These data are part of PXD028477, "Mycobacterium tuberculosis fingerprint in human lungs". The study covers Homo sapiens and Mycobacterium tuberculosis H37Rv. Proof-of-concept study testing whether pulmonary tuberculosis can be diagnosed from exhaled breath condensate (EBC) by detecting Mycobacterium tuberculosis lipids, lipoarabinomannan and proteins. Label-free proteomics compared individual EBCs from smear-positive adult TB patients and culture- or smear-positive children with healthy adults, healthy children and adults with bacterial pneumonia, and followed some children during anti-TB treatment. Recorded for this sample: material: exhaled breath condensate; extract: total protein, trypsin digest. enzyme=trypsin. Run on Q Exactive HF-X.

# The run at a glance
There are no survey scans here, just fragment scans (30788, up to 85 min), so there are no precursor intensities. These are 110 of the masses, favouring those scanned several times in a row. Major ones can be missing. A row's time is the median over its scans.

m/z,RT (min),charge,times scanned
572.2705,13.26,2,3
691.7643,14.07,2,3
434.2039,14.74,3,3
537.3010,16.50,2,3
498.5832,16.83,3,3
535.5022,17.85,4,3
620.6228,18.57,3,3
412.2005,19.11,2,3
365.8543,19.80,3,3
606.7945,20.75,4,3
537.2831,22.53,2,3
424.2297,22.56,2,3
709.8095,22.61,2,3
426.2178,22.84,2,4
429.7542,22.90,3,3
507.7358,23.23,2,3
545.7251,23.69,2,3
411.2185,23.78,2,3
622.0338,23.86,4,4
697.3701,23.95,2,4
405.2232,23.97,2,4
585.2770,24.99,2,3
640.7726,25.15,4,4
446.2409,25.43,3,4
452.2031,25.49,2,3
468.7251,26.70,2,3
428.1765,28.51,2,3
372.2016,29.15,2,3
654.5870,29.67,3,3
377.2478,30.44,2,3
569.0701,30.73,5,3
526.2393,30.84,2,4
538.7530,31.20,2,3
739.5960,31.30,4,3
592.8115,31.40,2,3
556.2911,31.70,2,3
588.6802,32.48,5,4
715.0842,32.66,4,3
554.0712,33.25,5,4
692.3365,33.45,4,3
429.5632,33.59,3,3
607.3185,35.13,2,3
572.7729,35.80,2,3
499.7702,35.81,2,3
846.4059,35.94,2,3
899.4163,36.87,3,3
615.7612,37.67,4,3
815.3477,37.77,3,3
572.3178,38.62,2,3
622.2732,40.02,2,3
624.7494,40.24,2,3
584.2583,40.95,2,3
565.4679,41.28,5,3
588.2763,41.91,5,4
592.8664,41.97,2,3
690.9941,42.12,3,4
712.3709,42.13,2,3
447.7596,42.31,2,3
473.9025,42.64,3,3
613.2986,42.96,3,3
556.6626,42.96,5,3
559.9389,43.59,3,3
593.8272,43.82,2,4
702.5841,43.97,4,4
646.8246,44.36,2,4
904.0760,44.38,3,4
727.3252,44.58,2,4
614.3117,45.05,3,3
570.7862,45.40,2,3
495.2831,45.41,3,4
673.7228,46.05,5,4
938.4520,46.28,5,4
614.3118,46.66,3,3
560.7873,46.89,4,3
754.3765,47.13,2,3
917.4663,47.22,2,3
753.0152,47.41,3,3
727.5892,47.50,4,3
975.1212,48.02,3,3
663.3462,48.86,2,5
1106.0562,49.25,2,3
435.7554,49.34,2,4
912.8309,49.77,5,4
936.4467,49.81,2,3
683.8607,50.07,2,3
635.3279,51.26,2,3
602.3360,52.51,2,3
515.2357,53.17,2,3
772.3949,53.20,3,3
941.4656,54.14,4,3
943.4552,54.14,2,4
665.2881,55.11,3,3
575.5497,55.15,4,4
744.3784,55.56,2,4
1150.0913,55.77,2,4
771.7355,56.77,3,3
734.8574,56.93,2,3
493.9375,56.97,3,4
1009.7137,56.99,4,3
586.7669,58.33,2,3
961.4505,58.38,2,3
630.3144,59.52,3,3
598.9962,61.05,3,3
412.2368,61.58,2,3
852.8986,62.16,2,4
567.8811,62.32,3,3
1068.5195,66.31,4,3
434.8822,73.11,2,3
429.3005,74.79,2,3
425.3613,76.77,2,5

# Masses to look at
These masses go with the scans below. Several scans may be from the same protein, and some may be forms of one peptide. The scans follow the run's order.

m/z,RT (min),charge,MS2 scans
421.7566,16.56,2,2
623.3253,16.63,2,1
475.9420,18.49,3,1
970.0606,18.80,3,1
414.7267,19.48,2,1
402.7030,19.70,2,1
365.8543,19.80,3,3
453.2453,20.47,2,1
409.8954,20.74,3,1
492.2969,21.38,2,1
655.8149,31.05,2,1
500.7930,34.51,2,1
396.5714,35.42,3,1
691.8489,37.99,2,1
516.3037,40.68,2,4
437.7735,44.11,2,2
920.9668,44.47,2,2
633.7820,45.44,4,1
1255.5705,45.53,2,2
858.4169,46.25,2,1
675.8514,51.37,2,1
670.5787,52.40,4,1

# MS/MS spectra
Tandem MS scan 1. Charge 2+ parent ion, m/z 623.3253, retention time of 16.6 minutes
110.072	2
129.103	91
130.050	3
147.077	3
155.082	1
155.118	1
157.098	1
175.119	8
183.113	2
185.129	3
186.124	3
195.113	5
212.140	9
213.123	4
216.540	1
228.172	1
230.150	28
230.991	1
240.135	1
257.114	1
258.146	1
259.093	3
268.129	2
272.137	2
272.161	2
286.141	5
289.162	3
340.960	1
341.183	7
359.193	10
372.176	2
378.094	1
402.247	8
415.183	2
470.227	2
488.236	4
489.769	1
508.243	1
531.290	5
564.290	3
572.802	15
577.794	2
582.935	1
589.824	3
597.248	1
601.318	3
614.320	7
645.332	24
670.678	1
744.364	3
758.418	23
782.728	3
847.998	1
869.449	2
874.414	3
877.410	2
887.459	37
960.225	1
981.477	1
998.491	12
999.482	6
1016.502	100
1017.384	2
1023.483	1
Identified fragments:
175.12: y1
212.14: b2-H2O
213.12: b2-NH3
230.15: b2
240.14: int. KE-H2O
258.15: int. KE
259.09: int. EE
272.14: y2-NH3
289.16: y2
341.18: b3-H2O
359.19: b3
372.18: int. EEI
402.25: y3
470.23: b4-H2O
488.24: b4
531.29: y4
564.29: y9-NH3 2+
572.80: y9 2+
601.32: b5
614.32: parent-H2O 2+
645.33: y5
758.42: y6
869.45: y7-H2O
887.46: y7
998.49: y8-H2O
999.48: y8-NH3
1016.50: y8
ID: TKEEINELNR
Match confidence: very high
Other possibilities: nothing close

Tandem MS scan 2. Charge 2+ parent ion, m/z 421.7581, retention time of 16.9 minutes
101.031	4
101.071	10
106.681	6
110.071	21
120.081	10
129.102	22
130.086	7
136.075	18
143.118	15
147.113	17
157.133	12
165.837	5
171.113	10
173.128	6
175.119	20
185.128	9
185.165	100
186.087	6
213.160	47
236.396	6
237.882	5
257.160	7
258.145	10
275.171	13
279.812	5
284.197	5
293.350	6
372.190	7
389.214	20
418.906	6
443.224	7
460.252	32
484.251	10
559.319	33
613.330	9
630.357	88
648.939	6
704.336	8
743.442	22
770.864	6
Identified fragments:
101.07: imm. Q
129.10: y1-H2O
130.09: y1-NH3
143.12: int. AV-CO
147.11: y1
157.13: int. LA-CO
171.11: int. AV
185.13: int. LA
185.17: a2
186.09: int. AN
213.16: b2
257.16: y2-H2O
258.15: y2-NH3
275.17: y2
284.20: b3
372.19: y3-NH3
389.21: y3
443.22: y4-NH3
460.25: y4
559.32: y5
613.33: y6-NH3
630.36: y6
743.44: y7
ID: VLAVANQK
Match confidence: very high
Other possibilities: nothing close

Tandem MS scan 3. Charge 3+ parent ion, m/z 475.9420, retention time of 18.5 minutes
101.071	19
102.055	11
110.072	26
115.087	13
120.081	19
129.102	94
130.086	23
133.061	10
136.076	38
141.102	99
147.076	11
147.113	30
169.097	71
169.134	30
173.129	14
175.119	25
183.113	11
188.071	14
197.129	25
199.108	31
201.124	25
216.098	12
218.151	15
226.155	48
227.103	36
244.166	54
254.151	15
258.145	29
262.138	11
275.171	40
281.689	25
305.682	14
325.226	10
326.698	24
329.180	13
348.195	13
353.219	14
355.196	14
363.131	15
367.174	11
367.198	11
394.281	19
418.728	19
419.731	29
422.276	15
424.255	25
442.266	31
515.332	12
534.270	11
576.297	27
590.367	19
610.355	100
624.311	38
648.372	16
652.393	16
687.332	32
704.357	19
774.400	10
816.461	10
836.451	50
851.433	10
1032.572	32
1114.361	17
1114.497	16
Identified fragments:
102.06: imm. E
129.10: y1-H2O
130.09: y1-NH3
141.10: a2
147.11: y1
169.10: b2
226.16: y2-H2O
244.17: y2
305.68: y6 2+
325.23: int. KPV
367.20: int. PAPT
418.73: y8 2+
422.28: int. PKPV
424.26: y4-H2O
442.27: y4
590.37: b6
610.36: y6
648.37: int. PKPVPE
816.46: b8
836.45: y8
1032.57: y10
ID: PAPKPVPEPAPTPK
Match confidence: very high
Other possibilities: nothing close

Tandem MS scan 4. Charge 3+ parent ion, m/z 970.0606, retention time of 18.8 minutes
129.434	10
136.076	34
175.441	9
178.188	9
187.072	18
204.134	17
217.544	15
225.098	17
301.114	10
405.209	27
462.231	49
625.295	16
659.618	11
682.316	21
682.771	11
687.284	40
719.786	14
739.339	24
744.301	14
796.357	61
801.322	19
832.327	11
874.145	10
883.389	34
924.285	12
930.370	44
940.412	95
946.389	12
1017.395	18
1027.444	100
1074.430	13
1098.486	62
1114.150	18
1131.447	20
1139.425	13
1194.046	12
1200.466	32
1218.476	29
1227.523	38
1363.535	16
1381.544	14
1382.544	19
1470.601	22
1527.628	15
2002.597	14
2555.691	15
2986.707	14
Identified fragments:
136.08: imm. Y
187.07: int. GE
204.13: y2
225.10: b2
301.11: int. GGGE
405.21: y5
462.23: y6
625.30: y7
682.32: y8
687.28: b8
719.79: b17 2+
739.34: y9
744.30: b9
796.36: y10
801.32: b10
832.33: b20-H2O 2+
883.39: y11
930.37: b11
940.41: y12
946.39: y23 2+
1017.40: b12
1027.44: y13
1074.43: b13
1098.49: y14
1131.45: b14
1200.47: b15-H2O
1218.48: b15
1227.52: y15
1363.54: b16-H2O
1381.54: b16
1382.54: b16 iso1
1470.60: y18
1527.63: y19
ID: SHGGGSGFGGESGGSYGGGEEASGSGGGYGGGSGK
Match confidence: very high
Other possibilities: nothing close

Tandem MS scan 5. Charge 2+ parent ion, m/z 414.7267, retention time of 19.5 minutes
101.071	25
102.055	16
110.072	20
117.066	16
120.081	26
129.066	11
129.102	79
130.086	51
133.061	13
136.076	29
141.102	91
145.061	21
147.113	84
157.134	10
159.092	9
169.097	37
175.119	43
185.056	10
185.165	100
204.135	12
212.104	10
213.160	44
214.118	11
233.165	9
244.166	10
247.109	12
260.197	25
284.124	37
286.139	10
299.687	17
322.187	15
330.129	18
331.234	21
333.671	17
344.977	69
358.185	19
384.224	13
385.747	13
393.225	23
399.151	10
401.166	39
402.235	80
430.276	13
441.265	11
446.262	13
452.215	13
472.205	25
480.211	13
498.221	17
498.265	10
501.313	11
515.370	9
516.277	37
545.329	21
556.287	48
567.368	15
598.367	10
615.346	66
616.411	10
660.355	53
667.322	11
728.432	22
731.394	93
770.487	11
Identified fragments:
129.10: y1-H2O
130.09: y1-NH3
141.10: a2
147.11: y1
169.10: b2
260.20: y2
284.12: b3
286.14: int. ADV
330.13: int. DVD
331.23: y3
401.17: int. ADVD
446.26: y4
480.21: b5-H2O
498.22: b5
545.33: y5
660.36: y6
731.39: y7
ID: PADVDALK
Match confidence: very high
Other possibilities: nothing close

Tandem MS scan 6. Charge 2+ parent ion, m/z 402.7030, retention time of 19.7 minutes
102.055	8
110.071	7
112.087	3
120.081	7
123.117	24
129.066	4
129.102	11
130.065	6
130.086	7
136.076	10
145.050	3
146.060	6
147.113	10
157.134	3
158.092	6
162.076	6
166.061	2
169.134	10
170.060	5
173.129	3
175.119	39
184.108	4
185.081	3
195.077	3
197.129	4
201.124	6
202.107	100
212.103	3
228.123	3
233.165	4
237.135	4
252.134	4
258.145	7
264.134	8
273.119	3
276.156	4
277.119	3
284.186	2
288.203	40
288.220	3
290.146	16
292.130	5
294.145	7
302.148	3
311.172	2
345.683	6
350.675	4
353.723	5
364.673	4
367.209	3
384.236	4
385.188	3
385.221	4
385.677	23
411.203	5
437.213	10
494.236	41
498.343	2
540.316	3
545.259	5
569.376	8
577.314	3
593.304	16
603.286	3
Identified fragments:
112.09: imm. R-NH3
120.08: imm. F
158.09: y1-NH3
175.12: y1
184.11: a2
195.08: b2-NH3
212.10: b2
273.12: y2-NH3
290.15: y2
294.15: b3-NH3
311.17: b3
345.68: y6 2+
437.21: y3
494.24: y4
593.30: y5
ID: NPVGFDR
Match confidence: very high
Other possibilities: nothing close

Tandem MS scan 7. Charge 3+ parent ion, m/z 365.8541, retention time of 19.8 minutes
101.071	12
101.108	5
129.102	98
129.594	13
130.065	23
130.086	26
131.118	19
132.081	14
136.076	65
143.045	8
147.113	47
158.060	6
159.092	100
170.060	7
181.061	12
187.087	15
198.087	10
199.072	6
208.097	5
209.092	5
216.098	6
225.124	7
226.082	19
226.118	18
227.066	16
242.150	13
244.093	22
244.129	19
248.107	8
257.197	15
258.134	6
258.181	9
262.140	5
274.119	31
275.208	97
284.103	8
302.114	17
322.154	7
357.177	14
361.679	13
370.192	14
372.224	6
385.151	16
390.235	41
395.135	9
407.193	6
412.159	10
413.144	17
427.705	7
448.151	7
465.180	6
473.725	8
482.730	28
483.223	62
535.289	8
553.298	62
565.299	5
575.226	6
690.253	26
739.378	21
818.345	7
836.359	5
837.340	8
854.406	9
Identified fragments:
101.07: imm. Q
101.11: imm. K
129.10: y1-H2O
129.59: y2-NH3 2+
130.09: y1-NH3
136.08: imm. Y
147.11: y1
159.09: imm. W
216.10: int. QD-CO
225.12: b2-NH3
242.15: b2
244.09: int. QD
244.13: int. DK
257.20: y2-H2O
258.18: y2-NH3
274.12: int. DW-CO
275.21: y2
302.11: int. DW
357.18: b3
361.68: y5-NH3 2+
370.19: y5 2+
372.22: y3-H2O
390.24: y3
407.19: int. YDK
427.71: y6 2+
465.18: int. DWY
482.73: y7-H2O 2+
483.22: y7-NH3 2+
535.29: y4-H2O
553.30: y4
739.38: y5
854.41: y6
ID: IQDWYDKK
Match confidence: very high
Other possibilities: nothing close

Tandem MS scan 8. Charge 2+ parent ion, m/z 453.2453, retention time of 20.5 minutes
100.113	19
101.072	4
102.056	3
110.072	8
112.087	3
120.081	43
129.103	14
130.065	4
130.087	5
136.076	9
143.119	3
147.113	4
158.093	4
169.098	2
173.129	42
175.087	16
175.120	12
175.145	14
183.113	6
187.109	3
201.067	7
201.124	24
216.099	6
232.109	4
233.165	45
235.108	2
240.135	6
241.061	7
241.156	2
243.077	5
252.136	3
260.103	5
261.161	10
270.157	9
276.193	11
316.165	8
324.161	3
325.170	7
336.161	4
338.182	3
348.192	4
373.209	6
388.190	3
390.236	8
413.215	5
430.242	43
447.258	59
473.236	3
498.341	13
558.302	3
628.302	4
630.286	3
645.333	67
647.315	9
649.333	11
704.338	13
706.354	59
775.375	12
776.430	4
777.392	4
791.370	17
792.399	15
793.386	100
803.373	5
Identified fragments:
101.07: imm. Q
112.09: imm. R-NH3
120.08: imm. F
158.09: y1-NH3
175.12: y1
233.17: a2
261.16: b2
316.17: y3-NH3
348.19: b3
388.19: y7-NH3 2+
413.22: y4-NH3
430.24: y4
558.30: y5
628.30: y6-NH3
645.33: y6
775.38: y7-NH3
792.40: y7
ID: LFSQPTGR
Match confidence: very high
Other possibilities: nothing close

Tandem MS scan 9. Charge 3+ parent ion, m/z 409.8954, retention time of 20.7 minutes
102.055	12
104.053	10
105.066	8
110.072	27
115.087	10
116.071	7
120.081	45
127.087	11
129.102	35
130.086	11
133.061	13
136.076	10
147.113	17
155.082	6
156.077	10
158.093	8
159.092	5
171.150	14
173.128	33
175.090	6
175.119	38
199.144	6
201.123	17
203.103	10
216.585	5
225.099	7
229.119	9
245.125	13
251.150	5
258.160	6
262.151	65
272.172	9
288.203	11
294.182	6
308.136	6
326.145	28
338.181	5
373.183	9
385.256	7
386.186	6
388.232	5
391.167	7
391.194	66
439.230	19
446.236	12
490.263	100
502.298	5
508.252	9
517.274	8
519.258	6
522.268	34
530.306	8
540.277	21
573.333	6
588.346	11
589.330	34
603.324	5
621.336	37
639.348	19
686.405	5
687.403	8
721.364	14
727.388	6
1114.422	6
Identified fragments:
102.06: imm. E
110.07: imm. H
158.09: y1-NH3
171.15: int. VV-CO
173.13: int. TV-CO
175.12: y1
199.14: int. VV
201.12: int. TV
225.10: int. SH
229.12: int. VE
245.13: y2-NH3
251.15: int. HI
262.15: y2
308.14: b3-H2O
326.15: b3
338.18: int. SHI
373.18: y3-H2O
391.19: y3
439.23: b4
490.26: y4
522.27: b5-H2O
540.28: b5
589.33: y5
621.34: b6-H2O
639.35: b6
ID: TSHITVVVESR
Match confidence: very high
Other possibilities: nothing close

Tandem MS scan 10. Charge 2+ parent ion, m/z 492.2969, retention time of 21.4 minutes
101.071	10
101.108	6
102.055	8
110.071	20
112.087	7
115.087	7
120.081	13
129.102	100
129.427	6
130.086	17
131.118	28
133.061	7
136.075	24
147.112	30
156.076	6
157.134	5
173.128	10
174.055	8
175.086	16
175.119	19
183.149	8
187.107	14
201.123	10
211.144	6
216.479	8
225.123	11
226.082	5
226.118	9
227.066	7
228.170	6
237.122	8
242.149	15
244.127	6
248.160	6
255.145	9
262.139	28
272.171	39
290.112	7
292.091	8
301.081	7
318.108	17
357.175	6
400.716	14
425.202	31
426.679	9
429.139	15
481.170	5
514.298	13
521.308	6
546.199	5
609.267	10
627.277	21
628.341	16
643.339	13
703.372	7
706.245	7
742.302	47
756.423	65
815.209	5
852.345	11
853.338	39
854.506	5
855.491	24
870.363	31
Identified fragments:
101.11: a1
102.06: imm. E
112.09: imm. R-NH3
175.12: y1
211.14: b2-NH3
228.17: b2
255.15: y2-NH3
272.17: y2
514.30: y4
643.34: y5
756.42: y6
855.49: y7
ID: KVLEIEPR
Match confidence: very high
Other possibilities: nothing close

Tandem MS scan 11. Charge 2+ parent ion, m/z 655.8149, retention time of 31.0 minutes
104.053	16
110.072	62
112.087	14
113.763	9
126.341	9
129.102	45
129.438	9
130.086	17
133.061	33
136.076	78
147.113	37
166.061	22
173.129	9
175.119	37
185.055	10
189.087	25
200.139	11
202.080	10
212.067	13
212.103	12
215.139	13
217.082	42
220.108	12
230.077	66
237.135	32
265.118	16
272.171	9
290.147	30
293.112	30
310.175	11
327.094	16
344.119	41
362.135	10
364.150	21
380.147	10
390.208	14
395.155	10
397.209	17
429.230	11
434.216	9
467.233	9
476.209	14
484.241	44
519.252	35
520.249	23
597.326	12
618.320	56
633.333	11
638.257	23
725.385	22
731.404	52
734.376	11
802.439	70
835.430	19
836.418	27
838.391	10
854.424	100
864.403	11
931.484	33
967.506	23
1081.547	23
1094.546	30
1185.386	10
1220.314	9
Identified fragments:
129.10: y1-H2O
130.09: y1-NH3
136.08: imm. Y
147.11: y1
202.08: a2
212.07: b2-H2O
230.08: b2
310.18: y2
327.09: b3-NH3
344.12: b3
397.21: y3
484.24: y4
597.33: y5
725.39: y6
836.42: y7-H2O
854.42: y7
967.51: y8
1081.55: y9
ID: DNNIEQISSYK
Match confidence: very high
Other possibilities: nothing close

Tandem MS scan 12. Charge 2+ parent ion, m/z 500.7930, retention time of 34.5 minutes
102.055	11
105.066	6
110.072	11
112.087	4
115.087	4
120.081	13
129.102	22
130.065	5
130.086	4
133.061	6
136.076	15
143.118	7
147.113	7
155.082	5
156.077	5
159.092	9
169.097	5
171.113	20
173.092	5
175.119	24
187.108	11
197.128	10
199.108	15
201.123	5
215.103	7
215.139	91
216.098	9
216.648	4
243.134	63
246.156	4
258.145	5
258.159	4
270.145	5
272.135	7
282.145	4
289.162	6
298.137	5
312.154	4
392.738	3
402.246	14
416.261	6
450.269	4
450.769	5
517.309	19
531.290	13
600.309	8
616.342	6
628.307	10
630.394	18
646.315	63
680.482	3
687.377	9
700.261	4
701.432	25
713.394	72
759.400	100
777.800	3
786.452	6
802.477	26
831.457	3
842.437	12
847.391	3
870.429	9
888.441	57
Identified fragments:
112.09: imm. R-NH3
171.11: a2
175.12: y1
199.11: b2
282.15: b3-H2O
392.74: y8-H2O 2+
416.26: y4
450.27: y9 2+
517.31: y5
630.39: y6
701.43: y7
802.48: y8
ID: TPTALTALGR
Match confidence: very high
Other possibilities: nothing close

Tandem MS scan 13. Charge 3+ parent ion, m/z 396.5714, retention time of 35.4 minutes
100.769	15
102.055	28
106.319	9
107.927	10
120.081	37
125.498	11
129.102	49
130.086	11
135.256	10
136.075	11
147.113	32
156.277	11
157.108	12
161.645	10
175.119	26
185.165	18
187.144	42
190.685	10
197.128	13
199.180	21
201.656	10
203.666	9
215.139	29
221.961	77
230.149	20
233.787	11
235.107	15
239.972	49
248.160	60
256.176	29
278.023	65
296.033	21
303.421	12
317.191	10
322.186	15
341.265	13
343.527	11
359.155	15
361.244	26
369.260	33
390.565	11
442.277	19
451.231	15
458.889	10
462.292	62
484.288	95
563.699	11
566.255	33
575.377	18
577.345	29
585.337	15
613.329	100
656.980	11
Identified fragments:
102.06: imm. E
120.08: b2-NH3 2+
129.10: y1-H2O
130.09: y1-NH3
147.11: y1
187.14: int. LT-CO
197.13: int. LT-H2O
215.14: int. LT
230.15: y2-H2O
248.16: y2
256.18: b2
341.27: a3
361.24: y3
369.26: b3
390.57: parent-H2O 3+
462.29: y4
484.29: b4
575.38: y5
585.34: a5
613.33: b5
ID: RVLDELTLTK
Match confidence: very high
Other possibilities: nothing close

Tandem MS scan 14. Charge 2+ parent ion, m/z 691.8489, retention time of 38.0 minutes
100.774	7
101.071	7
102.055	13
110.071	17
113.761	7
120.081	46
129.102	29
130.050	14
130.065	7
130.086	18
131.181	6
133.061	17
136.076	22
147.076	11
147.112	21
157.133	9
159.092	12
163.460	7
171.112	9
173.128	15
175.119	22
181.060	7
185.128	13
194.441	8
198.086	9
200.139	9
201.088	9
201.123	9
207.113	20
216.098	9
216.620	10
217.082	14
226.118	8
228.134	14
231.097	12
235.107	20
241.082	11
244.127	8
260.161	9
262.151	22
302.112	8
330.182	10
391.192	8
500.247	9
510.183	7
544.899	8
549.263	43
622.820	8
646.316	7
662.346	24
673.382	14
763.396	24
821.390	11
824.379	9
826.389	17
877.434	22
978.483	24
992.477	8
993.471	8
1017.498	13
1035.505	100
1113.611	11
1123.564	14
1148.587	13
Identified fragments:
102.06: imm. E
120.08: imm. F
171.11: int. IG
173.13: int. SI-CO
175.12: y1
198.09: int. TN-H2O
201.12: int. SI
207.11: a2
216.10: int. TN
217.08: int. ES
231.10: int. TE
235.11: b2
262.15: y2
330.18: b3-H2O
391.19: y3
549.26: y5
662.35: y6
763.40: y7
877.43: y8
978.48: y9
1017.50: y10-H2O
1035.51: y10
1148.59: y11
ID: FSIGTNTIGTESR
Match confidence: very high
Other possibilities: nothing close

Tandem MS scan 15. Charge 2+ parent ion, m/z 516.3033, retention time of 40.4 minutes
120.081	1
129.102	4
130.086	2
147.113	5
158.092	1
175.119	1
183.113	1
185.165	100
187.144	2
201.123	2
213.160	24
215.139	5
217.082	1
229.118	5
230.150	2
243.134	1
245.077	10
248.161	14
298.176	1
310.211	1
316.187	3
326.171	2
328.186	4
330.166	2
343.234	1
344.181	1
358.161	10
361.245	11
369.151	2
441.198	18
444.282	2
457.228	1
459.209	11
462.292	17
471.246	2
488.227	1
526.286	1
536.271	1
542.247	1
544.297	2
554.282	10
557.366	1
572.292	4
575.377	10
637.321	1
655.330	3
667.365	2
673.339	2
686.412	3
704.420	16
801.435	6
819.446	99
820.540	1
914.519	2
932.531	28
Against scan 13, this peptide measures about 156.10 Da lighter. Shared peaks include scan 13's y1, y2, y3, y4 and y5. Shifted by that mass: scan 13's b3 to 213.16 (b2 here), b4 to 328.19 (b3 here), b5 to 457.23 (b4 here).
Identified fragments:
129.10: y1-H2O
130.09: y1-NH3
147.11: y1
185.17: a2
187.14: int. LT-CO
201.12: int. LD-CO
213.16: b2
215.14: int. LT
217.08: int. DE-CO
229.12: int. LD
230.15: y2-H2O
243.13: int. EL
245.08: int. DE
248.16: y2
298.18: int. TLT-H2O
316.19: int. TLT
326.17: int. ELT-H2O
328.19: b3
343.23: y3-H2O
344.18: int. ELT
358.16: int. LDE
361.25: y3
444.28: y4-H2O
457.23: b4
459.21: int. DELT
462.29: y4
471.25: int. LDEL
557.37: y5-H2O
575.38: y5
686.41: y6-H2O
704.42: y6
801.44: y7-H2O
819.45: y7
914.52: y8-H2O
932.53: y8
ID: VLDELTLTK
Match confidence: very high
Other possibilities: nothing close

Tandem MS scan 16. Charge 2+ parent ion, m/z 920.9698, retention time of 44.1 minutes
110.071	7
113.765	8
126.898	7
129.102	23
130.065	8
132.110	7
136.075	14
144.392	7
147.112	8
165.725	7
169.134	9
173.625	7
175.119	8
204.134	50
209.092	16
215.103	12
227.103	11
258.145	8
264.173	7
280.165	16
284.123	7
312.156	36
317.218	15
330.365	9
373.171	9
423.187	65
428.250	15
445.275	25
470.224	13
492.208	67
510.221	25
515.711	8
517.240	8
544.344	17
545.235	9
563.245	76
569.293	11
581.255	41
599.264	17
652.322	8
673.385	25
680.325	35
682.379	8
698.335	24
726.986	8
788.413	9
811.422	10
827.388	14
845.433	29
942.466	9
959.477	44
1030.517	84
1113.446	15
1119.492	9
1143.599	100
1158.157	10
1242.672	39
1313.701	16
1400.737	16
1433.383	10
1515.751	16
Identified fragments:
129.10: y1-H2O
147.11: y1
204.13: y2
209.09: b2-H2O
215.10: int. VD
227.10: b2
258.15: int. SAV
312.16: int. PVD
317.22: y3
373.17: int. VDSA
423.19: b4-H2O
428.25: y4-NH3
445.28: y4
470.22: int. PVDSA
510.22: b5-H2O
544.34: y5
569.29: int. PVDSAV
581.26: b6-H2O
599.26: b6
673.39: y6
680.33: b7-H2O
698.34: b7
788.41: y7
811.42: b8
845.43: y8
959.48: y9
1030.52: y10
1143.60: y11
1242.67: y12
1313.70: y13
1400.74: y14
1515.75: y15
ID: EPVDSAVLANGDEVQIGK
Match confidence: very high
Other possibilities: nothing close

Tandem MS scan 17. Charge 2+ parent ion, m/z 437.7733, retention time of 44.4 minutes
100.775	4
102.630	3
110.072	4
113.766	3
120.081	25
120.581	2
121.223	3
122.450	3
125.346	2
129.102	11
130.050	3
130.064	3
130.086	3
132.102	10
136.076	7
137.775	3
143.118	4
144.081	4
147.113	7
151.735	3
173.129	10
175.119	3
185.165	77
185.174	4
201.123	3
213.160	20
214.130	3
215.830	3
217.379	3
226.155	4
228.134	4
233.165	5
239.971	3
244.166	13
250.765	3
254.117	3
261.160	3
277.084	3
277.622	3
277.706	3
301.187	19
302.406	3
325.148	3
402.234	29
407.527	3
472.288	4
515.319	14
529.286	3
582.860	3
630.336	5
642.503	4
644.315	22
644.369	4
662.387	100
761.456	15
Identified fragments:
120.08: imm. F
129.10: y1-H2O
130.09: y1-NH3
147.11: y1
185.17: a2
213.16: b2
226.16: y2-H2O
233.17: int. FL-CO
244.17: y2
261.16: int. FL
301.19: y3
402.23: y4
515.32: y5
662.39: y6
761.46: y7
ID: LVFLTGPK
Match confidence: very high
Other possibilities: nothing close

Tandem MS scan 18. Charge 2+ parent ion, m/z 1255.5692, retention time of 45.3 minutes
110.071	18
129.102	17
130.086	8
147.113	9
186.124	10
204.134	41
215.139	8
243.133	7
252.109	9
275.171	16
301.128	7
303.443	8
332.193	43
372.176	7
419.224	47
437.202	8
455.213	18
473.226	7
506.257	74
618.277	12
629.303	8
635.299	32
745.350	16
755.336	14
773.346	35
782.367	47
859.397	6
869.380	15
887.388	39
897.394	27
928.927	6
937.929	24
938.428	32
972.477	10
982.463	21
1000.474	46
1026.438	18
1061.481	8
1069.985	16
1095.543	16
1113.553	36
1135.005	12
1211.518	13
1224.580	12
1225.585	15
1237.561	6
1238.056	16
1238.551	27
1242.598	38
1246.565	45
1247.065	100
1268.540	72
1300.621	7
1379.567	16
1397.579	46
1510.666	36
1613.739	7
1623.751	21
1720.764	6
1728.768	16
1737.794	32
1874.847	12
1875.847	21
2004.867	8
Identified fragments:
110.07: imm. H
129.10: y1-H2O
130.09: y1-NH3
147.11: y1
186.12: y2-H2O
204.13: y2
215.14: a2
243.13: b2
252.11: int. HN
275.17: y3
301.13: int. YH
332.19: y4
372.18: b3
419.22: y5
455.21: b4-H2O
473.23: b4
506.26: y6
618.28: b5-H2O
635.30: y7
745.35: a6
755.34: b6-H2O
773.35: b6
782.37: y8
859.40: a7
869.38: b7-H2O
887.39: b7
897.39: y9
928.93: y18-H2O 2+
937.93: y18 2+
938.43: b16 2+
972.48: a8
982.46: b8-H2O
1000.47: b8
1026.44: y10
1069.99: y20 2+
1095.54: b9-H2O
1113.55: b9
1211.52: y12
1224.58: b10-H2O
1225.59: b10-H2O iso1
1242.60: b10
1246.57: parent-H2O 2+
1247.07: parent-NH3 2+
1268.54: y13
1379.57: y14-H2O
1397.58: y14
1510.67: y15
1613.74: b14
1623.75: y16
1720.76: y17-NH3
1728.77: b15
1737.79: y17
1874.85: y18
1875.85: b16
2004.87: b17
ID: EIETYHNLLEGGQEDFESSGAGK
Match confidence: very high
Other possibilities: nothing close

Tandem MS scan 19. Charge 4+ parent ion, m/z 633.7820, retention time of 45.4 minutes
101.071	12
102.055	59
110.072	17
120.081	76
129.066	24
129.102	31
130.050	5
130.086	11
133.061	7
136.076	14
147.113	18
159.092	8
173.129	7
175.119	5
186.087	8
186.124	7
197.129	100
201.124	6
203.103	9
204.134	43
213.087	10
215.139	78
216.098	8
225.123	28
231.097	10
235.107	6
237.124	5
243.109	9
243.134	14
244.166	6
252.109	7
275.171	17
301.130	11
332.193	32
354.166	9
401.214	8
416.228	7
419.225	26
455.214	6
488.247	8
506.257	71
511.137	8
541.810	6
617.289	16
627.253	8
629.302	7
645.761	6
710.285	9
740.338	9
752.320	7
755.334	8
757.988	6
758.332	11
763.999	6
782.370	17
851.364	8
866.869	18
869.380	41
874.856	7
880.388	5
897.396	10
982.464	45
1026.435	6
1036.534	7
Against scan 18, the neutral mass is about 21.98 Da heavier. Shared peaks include scan 18's y1, y2, y3, y4, y5, y6, y8 and y9.
Identified fragments:
101.07: imm. Q
102.06: a1
110.07: imm. H
120.08: imm. F
129.07: int. GA
129.10: y1-H2O
130.09: y1-NH3
136.08: imm. Y
147.11: y1
186.09: int. GQ
186.12: y2-H2O
203.10: int. ET-CO
204.13: y2
213.09: int. ET-H2O
215.14: a2
216.10: int. SGA
225.12: b2-H2O
231.10: int. ET
243.11: int. GGQ
243.13: b2
252.11: int. HN
275.17: y3
301.13: int. YH
332.19: y4
354.17: b3-H2O
401.21: y5-H2O
419.23: y5
455.21: b4-H2O
488.25: y6-H2O
506.26: y6
617.29: y7-H2O
645.76: y13 2+
710.29: y14 2+
755.33: b6-H2O
764.00: y21 3+
782.37: y8
866.87: b15-H2O 2+
869.38: b7-H2O
880.39: y17 2+
897.40: y9
982.46: b8-H2O
ID: EIETYHNLLEGGQEDFESSGAGK + a sodium ion in place of a proton (+21.982 Da) (site open)
Match confidence: high
Other possibilities: nothing close

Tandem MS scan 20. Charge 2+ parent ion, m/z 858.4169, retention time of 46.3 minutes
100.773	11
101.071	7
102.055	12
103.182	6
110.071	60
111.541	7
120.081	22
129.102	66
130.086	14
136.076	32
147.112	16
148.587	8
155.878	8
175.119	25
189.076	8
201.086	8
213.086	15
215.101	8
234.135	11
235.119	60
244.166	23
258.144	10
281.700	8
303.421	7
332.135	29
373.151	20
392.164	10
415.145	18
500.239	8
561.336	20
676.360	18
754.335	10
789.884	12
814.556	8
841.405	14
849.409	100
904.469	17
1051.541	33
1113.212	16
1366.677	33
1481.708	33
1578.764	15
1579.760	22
Identified fragments:
110.07: imm. H
120.08: imm. F
175.12: y1
213.09: int. PD
215.10: int. DV
235.12: b2
332.14: b3-H2O
415.15: int. PDSD
561.34: y5
676.36: y6
789.88: y14 2+
849.41: parent-H2O 2+
904.47: y8
1051.54: y9
1366.68: y12
1481.71: y13
1578.76: y14
1579.76: y14 iso1
ID: HPDSDIFLDDVTVSR
Match confidence: very high
Other possibilities: nothing close

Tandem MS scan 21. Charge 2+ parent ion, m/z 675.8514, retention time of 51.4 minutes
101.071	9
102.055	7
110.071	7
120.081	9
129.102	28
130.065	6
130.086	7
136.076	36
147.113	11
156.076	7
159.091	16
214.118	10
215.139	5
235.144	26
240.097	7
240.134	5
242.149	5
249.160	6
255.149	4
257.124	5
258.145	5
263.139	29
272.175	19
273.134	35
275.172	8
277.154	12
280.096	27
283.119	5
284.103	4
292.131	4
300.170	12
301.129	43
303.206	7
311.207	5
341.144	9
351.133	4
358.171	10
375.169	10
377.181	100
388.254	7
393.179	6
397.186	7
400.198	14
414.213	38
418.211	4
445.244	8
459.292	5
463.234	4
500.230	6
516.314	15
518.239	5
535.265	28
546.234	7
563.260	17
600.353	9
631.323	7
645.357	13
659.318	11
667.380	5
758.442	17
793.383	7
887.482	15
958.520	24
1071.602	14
Identified fragments:
101.07: imm. Q
102.06: imm. E
129.10: y1-H2O
130.09: y1-NH3
147.11: y1
242.15: int. GAL
258.15: y2-NH3
275.17: y2
280.10: b2
375.17: b3-H2O
388.25: y3
393.18: b3
459.29: y4
516.31: y5
600.35: y11 2+
645.36: y6
758.44: y7
887.48: y8
958.52: y9
1071.60: y10
ID: C[+47.9847]KLAELEGALQK
Match confidence: moderate
Other possibilities: nothing close

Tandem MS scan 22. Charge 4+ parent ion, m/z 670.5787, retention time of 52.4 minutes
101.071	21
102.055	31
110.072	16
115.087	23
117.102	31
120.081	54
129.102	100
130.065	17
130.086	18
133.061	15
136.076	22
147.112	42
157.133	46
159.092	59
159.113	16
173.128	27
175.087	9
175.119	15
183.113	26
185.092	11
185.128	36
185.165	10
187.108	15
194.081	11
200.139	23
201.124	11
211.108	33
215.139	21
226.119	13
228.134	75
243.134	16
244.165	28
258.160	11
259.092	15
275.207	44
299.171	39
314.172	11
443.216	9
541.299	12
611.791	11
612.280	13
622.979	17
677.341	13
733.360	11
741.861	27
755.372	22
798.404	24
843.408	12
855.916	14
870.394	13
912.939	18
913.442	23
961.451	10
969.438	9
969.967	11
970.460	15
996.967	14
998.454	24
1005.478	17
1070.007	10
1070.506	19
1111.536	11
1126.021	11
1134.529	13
Identified fragments:
101.07: imm. Q
102.06: imm. E
129.10: y1-H2O
130.09: y1-NH3
136.08: imm. Y
147.11: y1
157.13: int. AL-CO
159.09: imm. W
185.13: int. AL
187.11: y3-NH3 2+
200.14: a2
211.11: b2-NH3
215.14: int. LE-CO
228.13: b2
243.13: int. LE
259.09: int. EE
275.21: y2
299.17: b3
314.17: int. ALE
541.30: b5
677.34: y10 2+
741.86: y11 2+
755.37: y5
798.40: y12 2+
855.92: y13 2+
870.39: y6
912.94: y14 2+
913.44: y14 2+ iso1
961.45: y15-NH3 2+
969.97: y15 2+
970.46: y15 2+ iso1
996.97: y16-NH3 2+
998.45: y7
1005.48: y16 2+
1070.01: y17 2+
1070.51: y17 2+ iso1
1111.54: y8
1126.02: y18-NH3 2+
1134.53: y18 2+
ID: VQALEEANNDLENKIQDW[+15.9949]YDKK
Match confidence: moderate
Other possibilities: nothing close

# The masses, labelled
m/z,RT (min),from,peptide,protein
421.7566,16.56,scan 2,VLAVANQK,Possible SOJ/para-related protein (O05853)
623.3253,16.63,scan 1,TKEEINELNR,KRT85 (or a close relative)
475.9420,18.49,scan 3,PAPKPVPEPAPTPK,dlaT
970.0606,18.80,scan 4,SHGGGSGFGGESGGSYGGGEEASGSGGGYGGGSGK,KRT9 (or a close relative)
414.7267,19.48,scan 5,PADVDALK,tsf
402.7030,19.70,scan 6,NPVGFDR,"Possible beta-1,3-glucanase (O07242)"
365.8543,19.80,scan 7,IQDWYDKK,KRT9 (or a close relative)
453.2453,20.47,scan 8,LFSQPTGR,mce1B
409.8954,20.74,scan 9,TSHITVVVESR,rplV
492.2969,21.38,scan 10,KVLEIEPR,mce1C
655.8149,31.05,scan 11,DNNIEQISSYK,KRT10 (or a close relative)
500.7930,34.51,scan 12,TPTALTALGR,mce1B
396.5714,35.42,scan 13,RVLDELTLTK,KRT10 (or a close relative)
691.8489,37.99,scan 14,FSIGTNTIGTESR,mce1C
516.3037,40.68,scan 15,VLDELTLTK,KRT10 (or a close relative)
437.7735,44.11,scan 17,LVFLTGPK,garA
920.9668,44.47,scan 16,EPVDSAVLANGDEVQIGK,garA
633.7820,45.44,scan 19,"EIETYHNLLEGGQEDFESSGAGK and a sodium ion in place of a proton (+21.982 Da), position not fixed by the fragments",KRT9 (or a close relative)
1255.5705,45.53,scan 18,EIETYHNLLEGGQEDFESSGAGK,KRT9 (or a close relative)
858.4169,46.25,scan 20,HPDSDIFLDDVTVSR,garA
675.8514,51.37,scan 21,C[+47.9847]KLAELEGALQK (uncertain),"KRT85 (or a close relative), if the peptide is right"
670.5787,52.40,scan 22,VQALEEANNDLENKIQDW[+15.9949]YDKK (uncertain),"KRT9 (or a close relative), if the peptide is right"

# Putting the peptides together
- Scans 4, 7, 18 and 19: 3 peptides of Keratin, type I cytoskeletal 9 (KRT9, P35527, Homo sapiens). These scans cover residues 185-192, 450-472 and 585-619 of its 623 residues. Scan 22 may belong here too.
- Scans 8 and 12: 2 peptides of Mce-family protein Mce1B (mce1B, O07414, Mycobacterium tuberculosis). These scans cover residues 292-301 and 335-342 of its 346 residues.
- Scans 10 and 14: 2 peptides of Mce-family protein Mce1C (mce1C, O07415, Mycobacterium tuberculosis). These scans cover residues 82-94 and 106-113 of its 515 residues.
- Scans 11, 13 and 15: 3 peptides of Keratin, type I cytoskeletal 10 (KRT10, P13645, Homo sapiens). These scans cover residues 257-266 and 352-362 of its 584 residues.
- Scans 16, 17 and 20: 3 peptides of Glycogen accumulation regulator GarA (garA, P9WJA9, Mycobacterium tuberculosis). These scans cover residues 82-96, 124-141 and 144-151 of its 162 residues.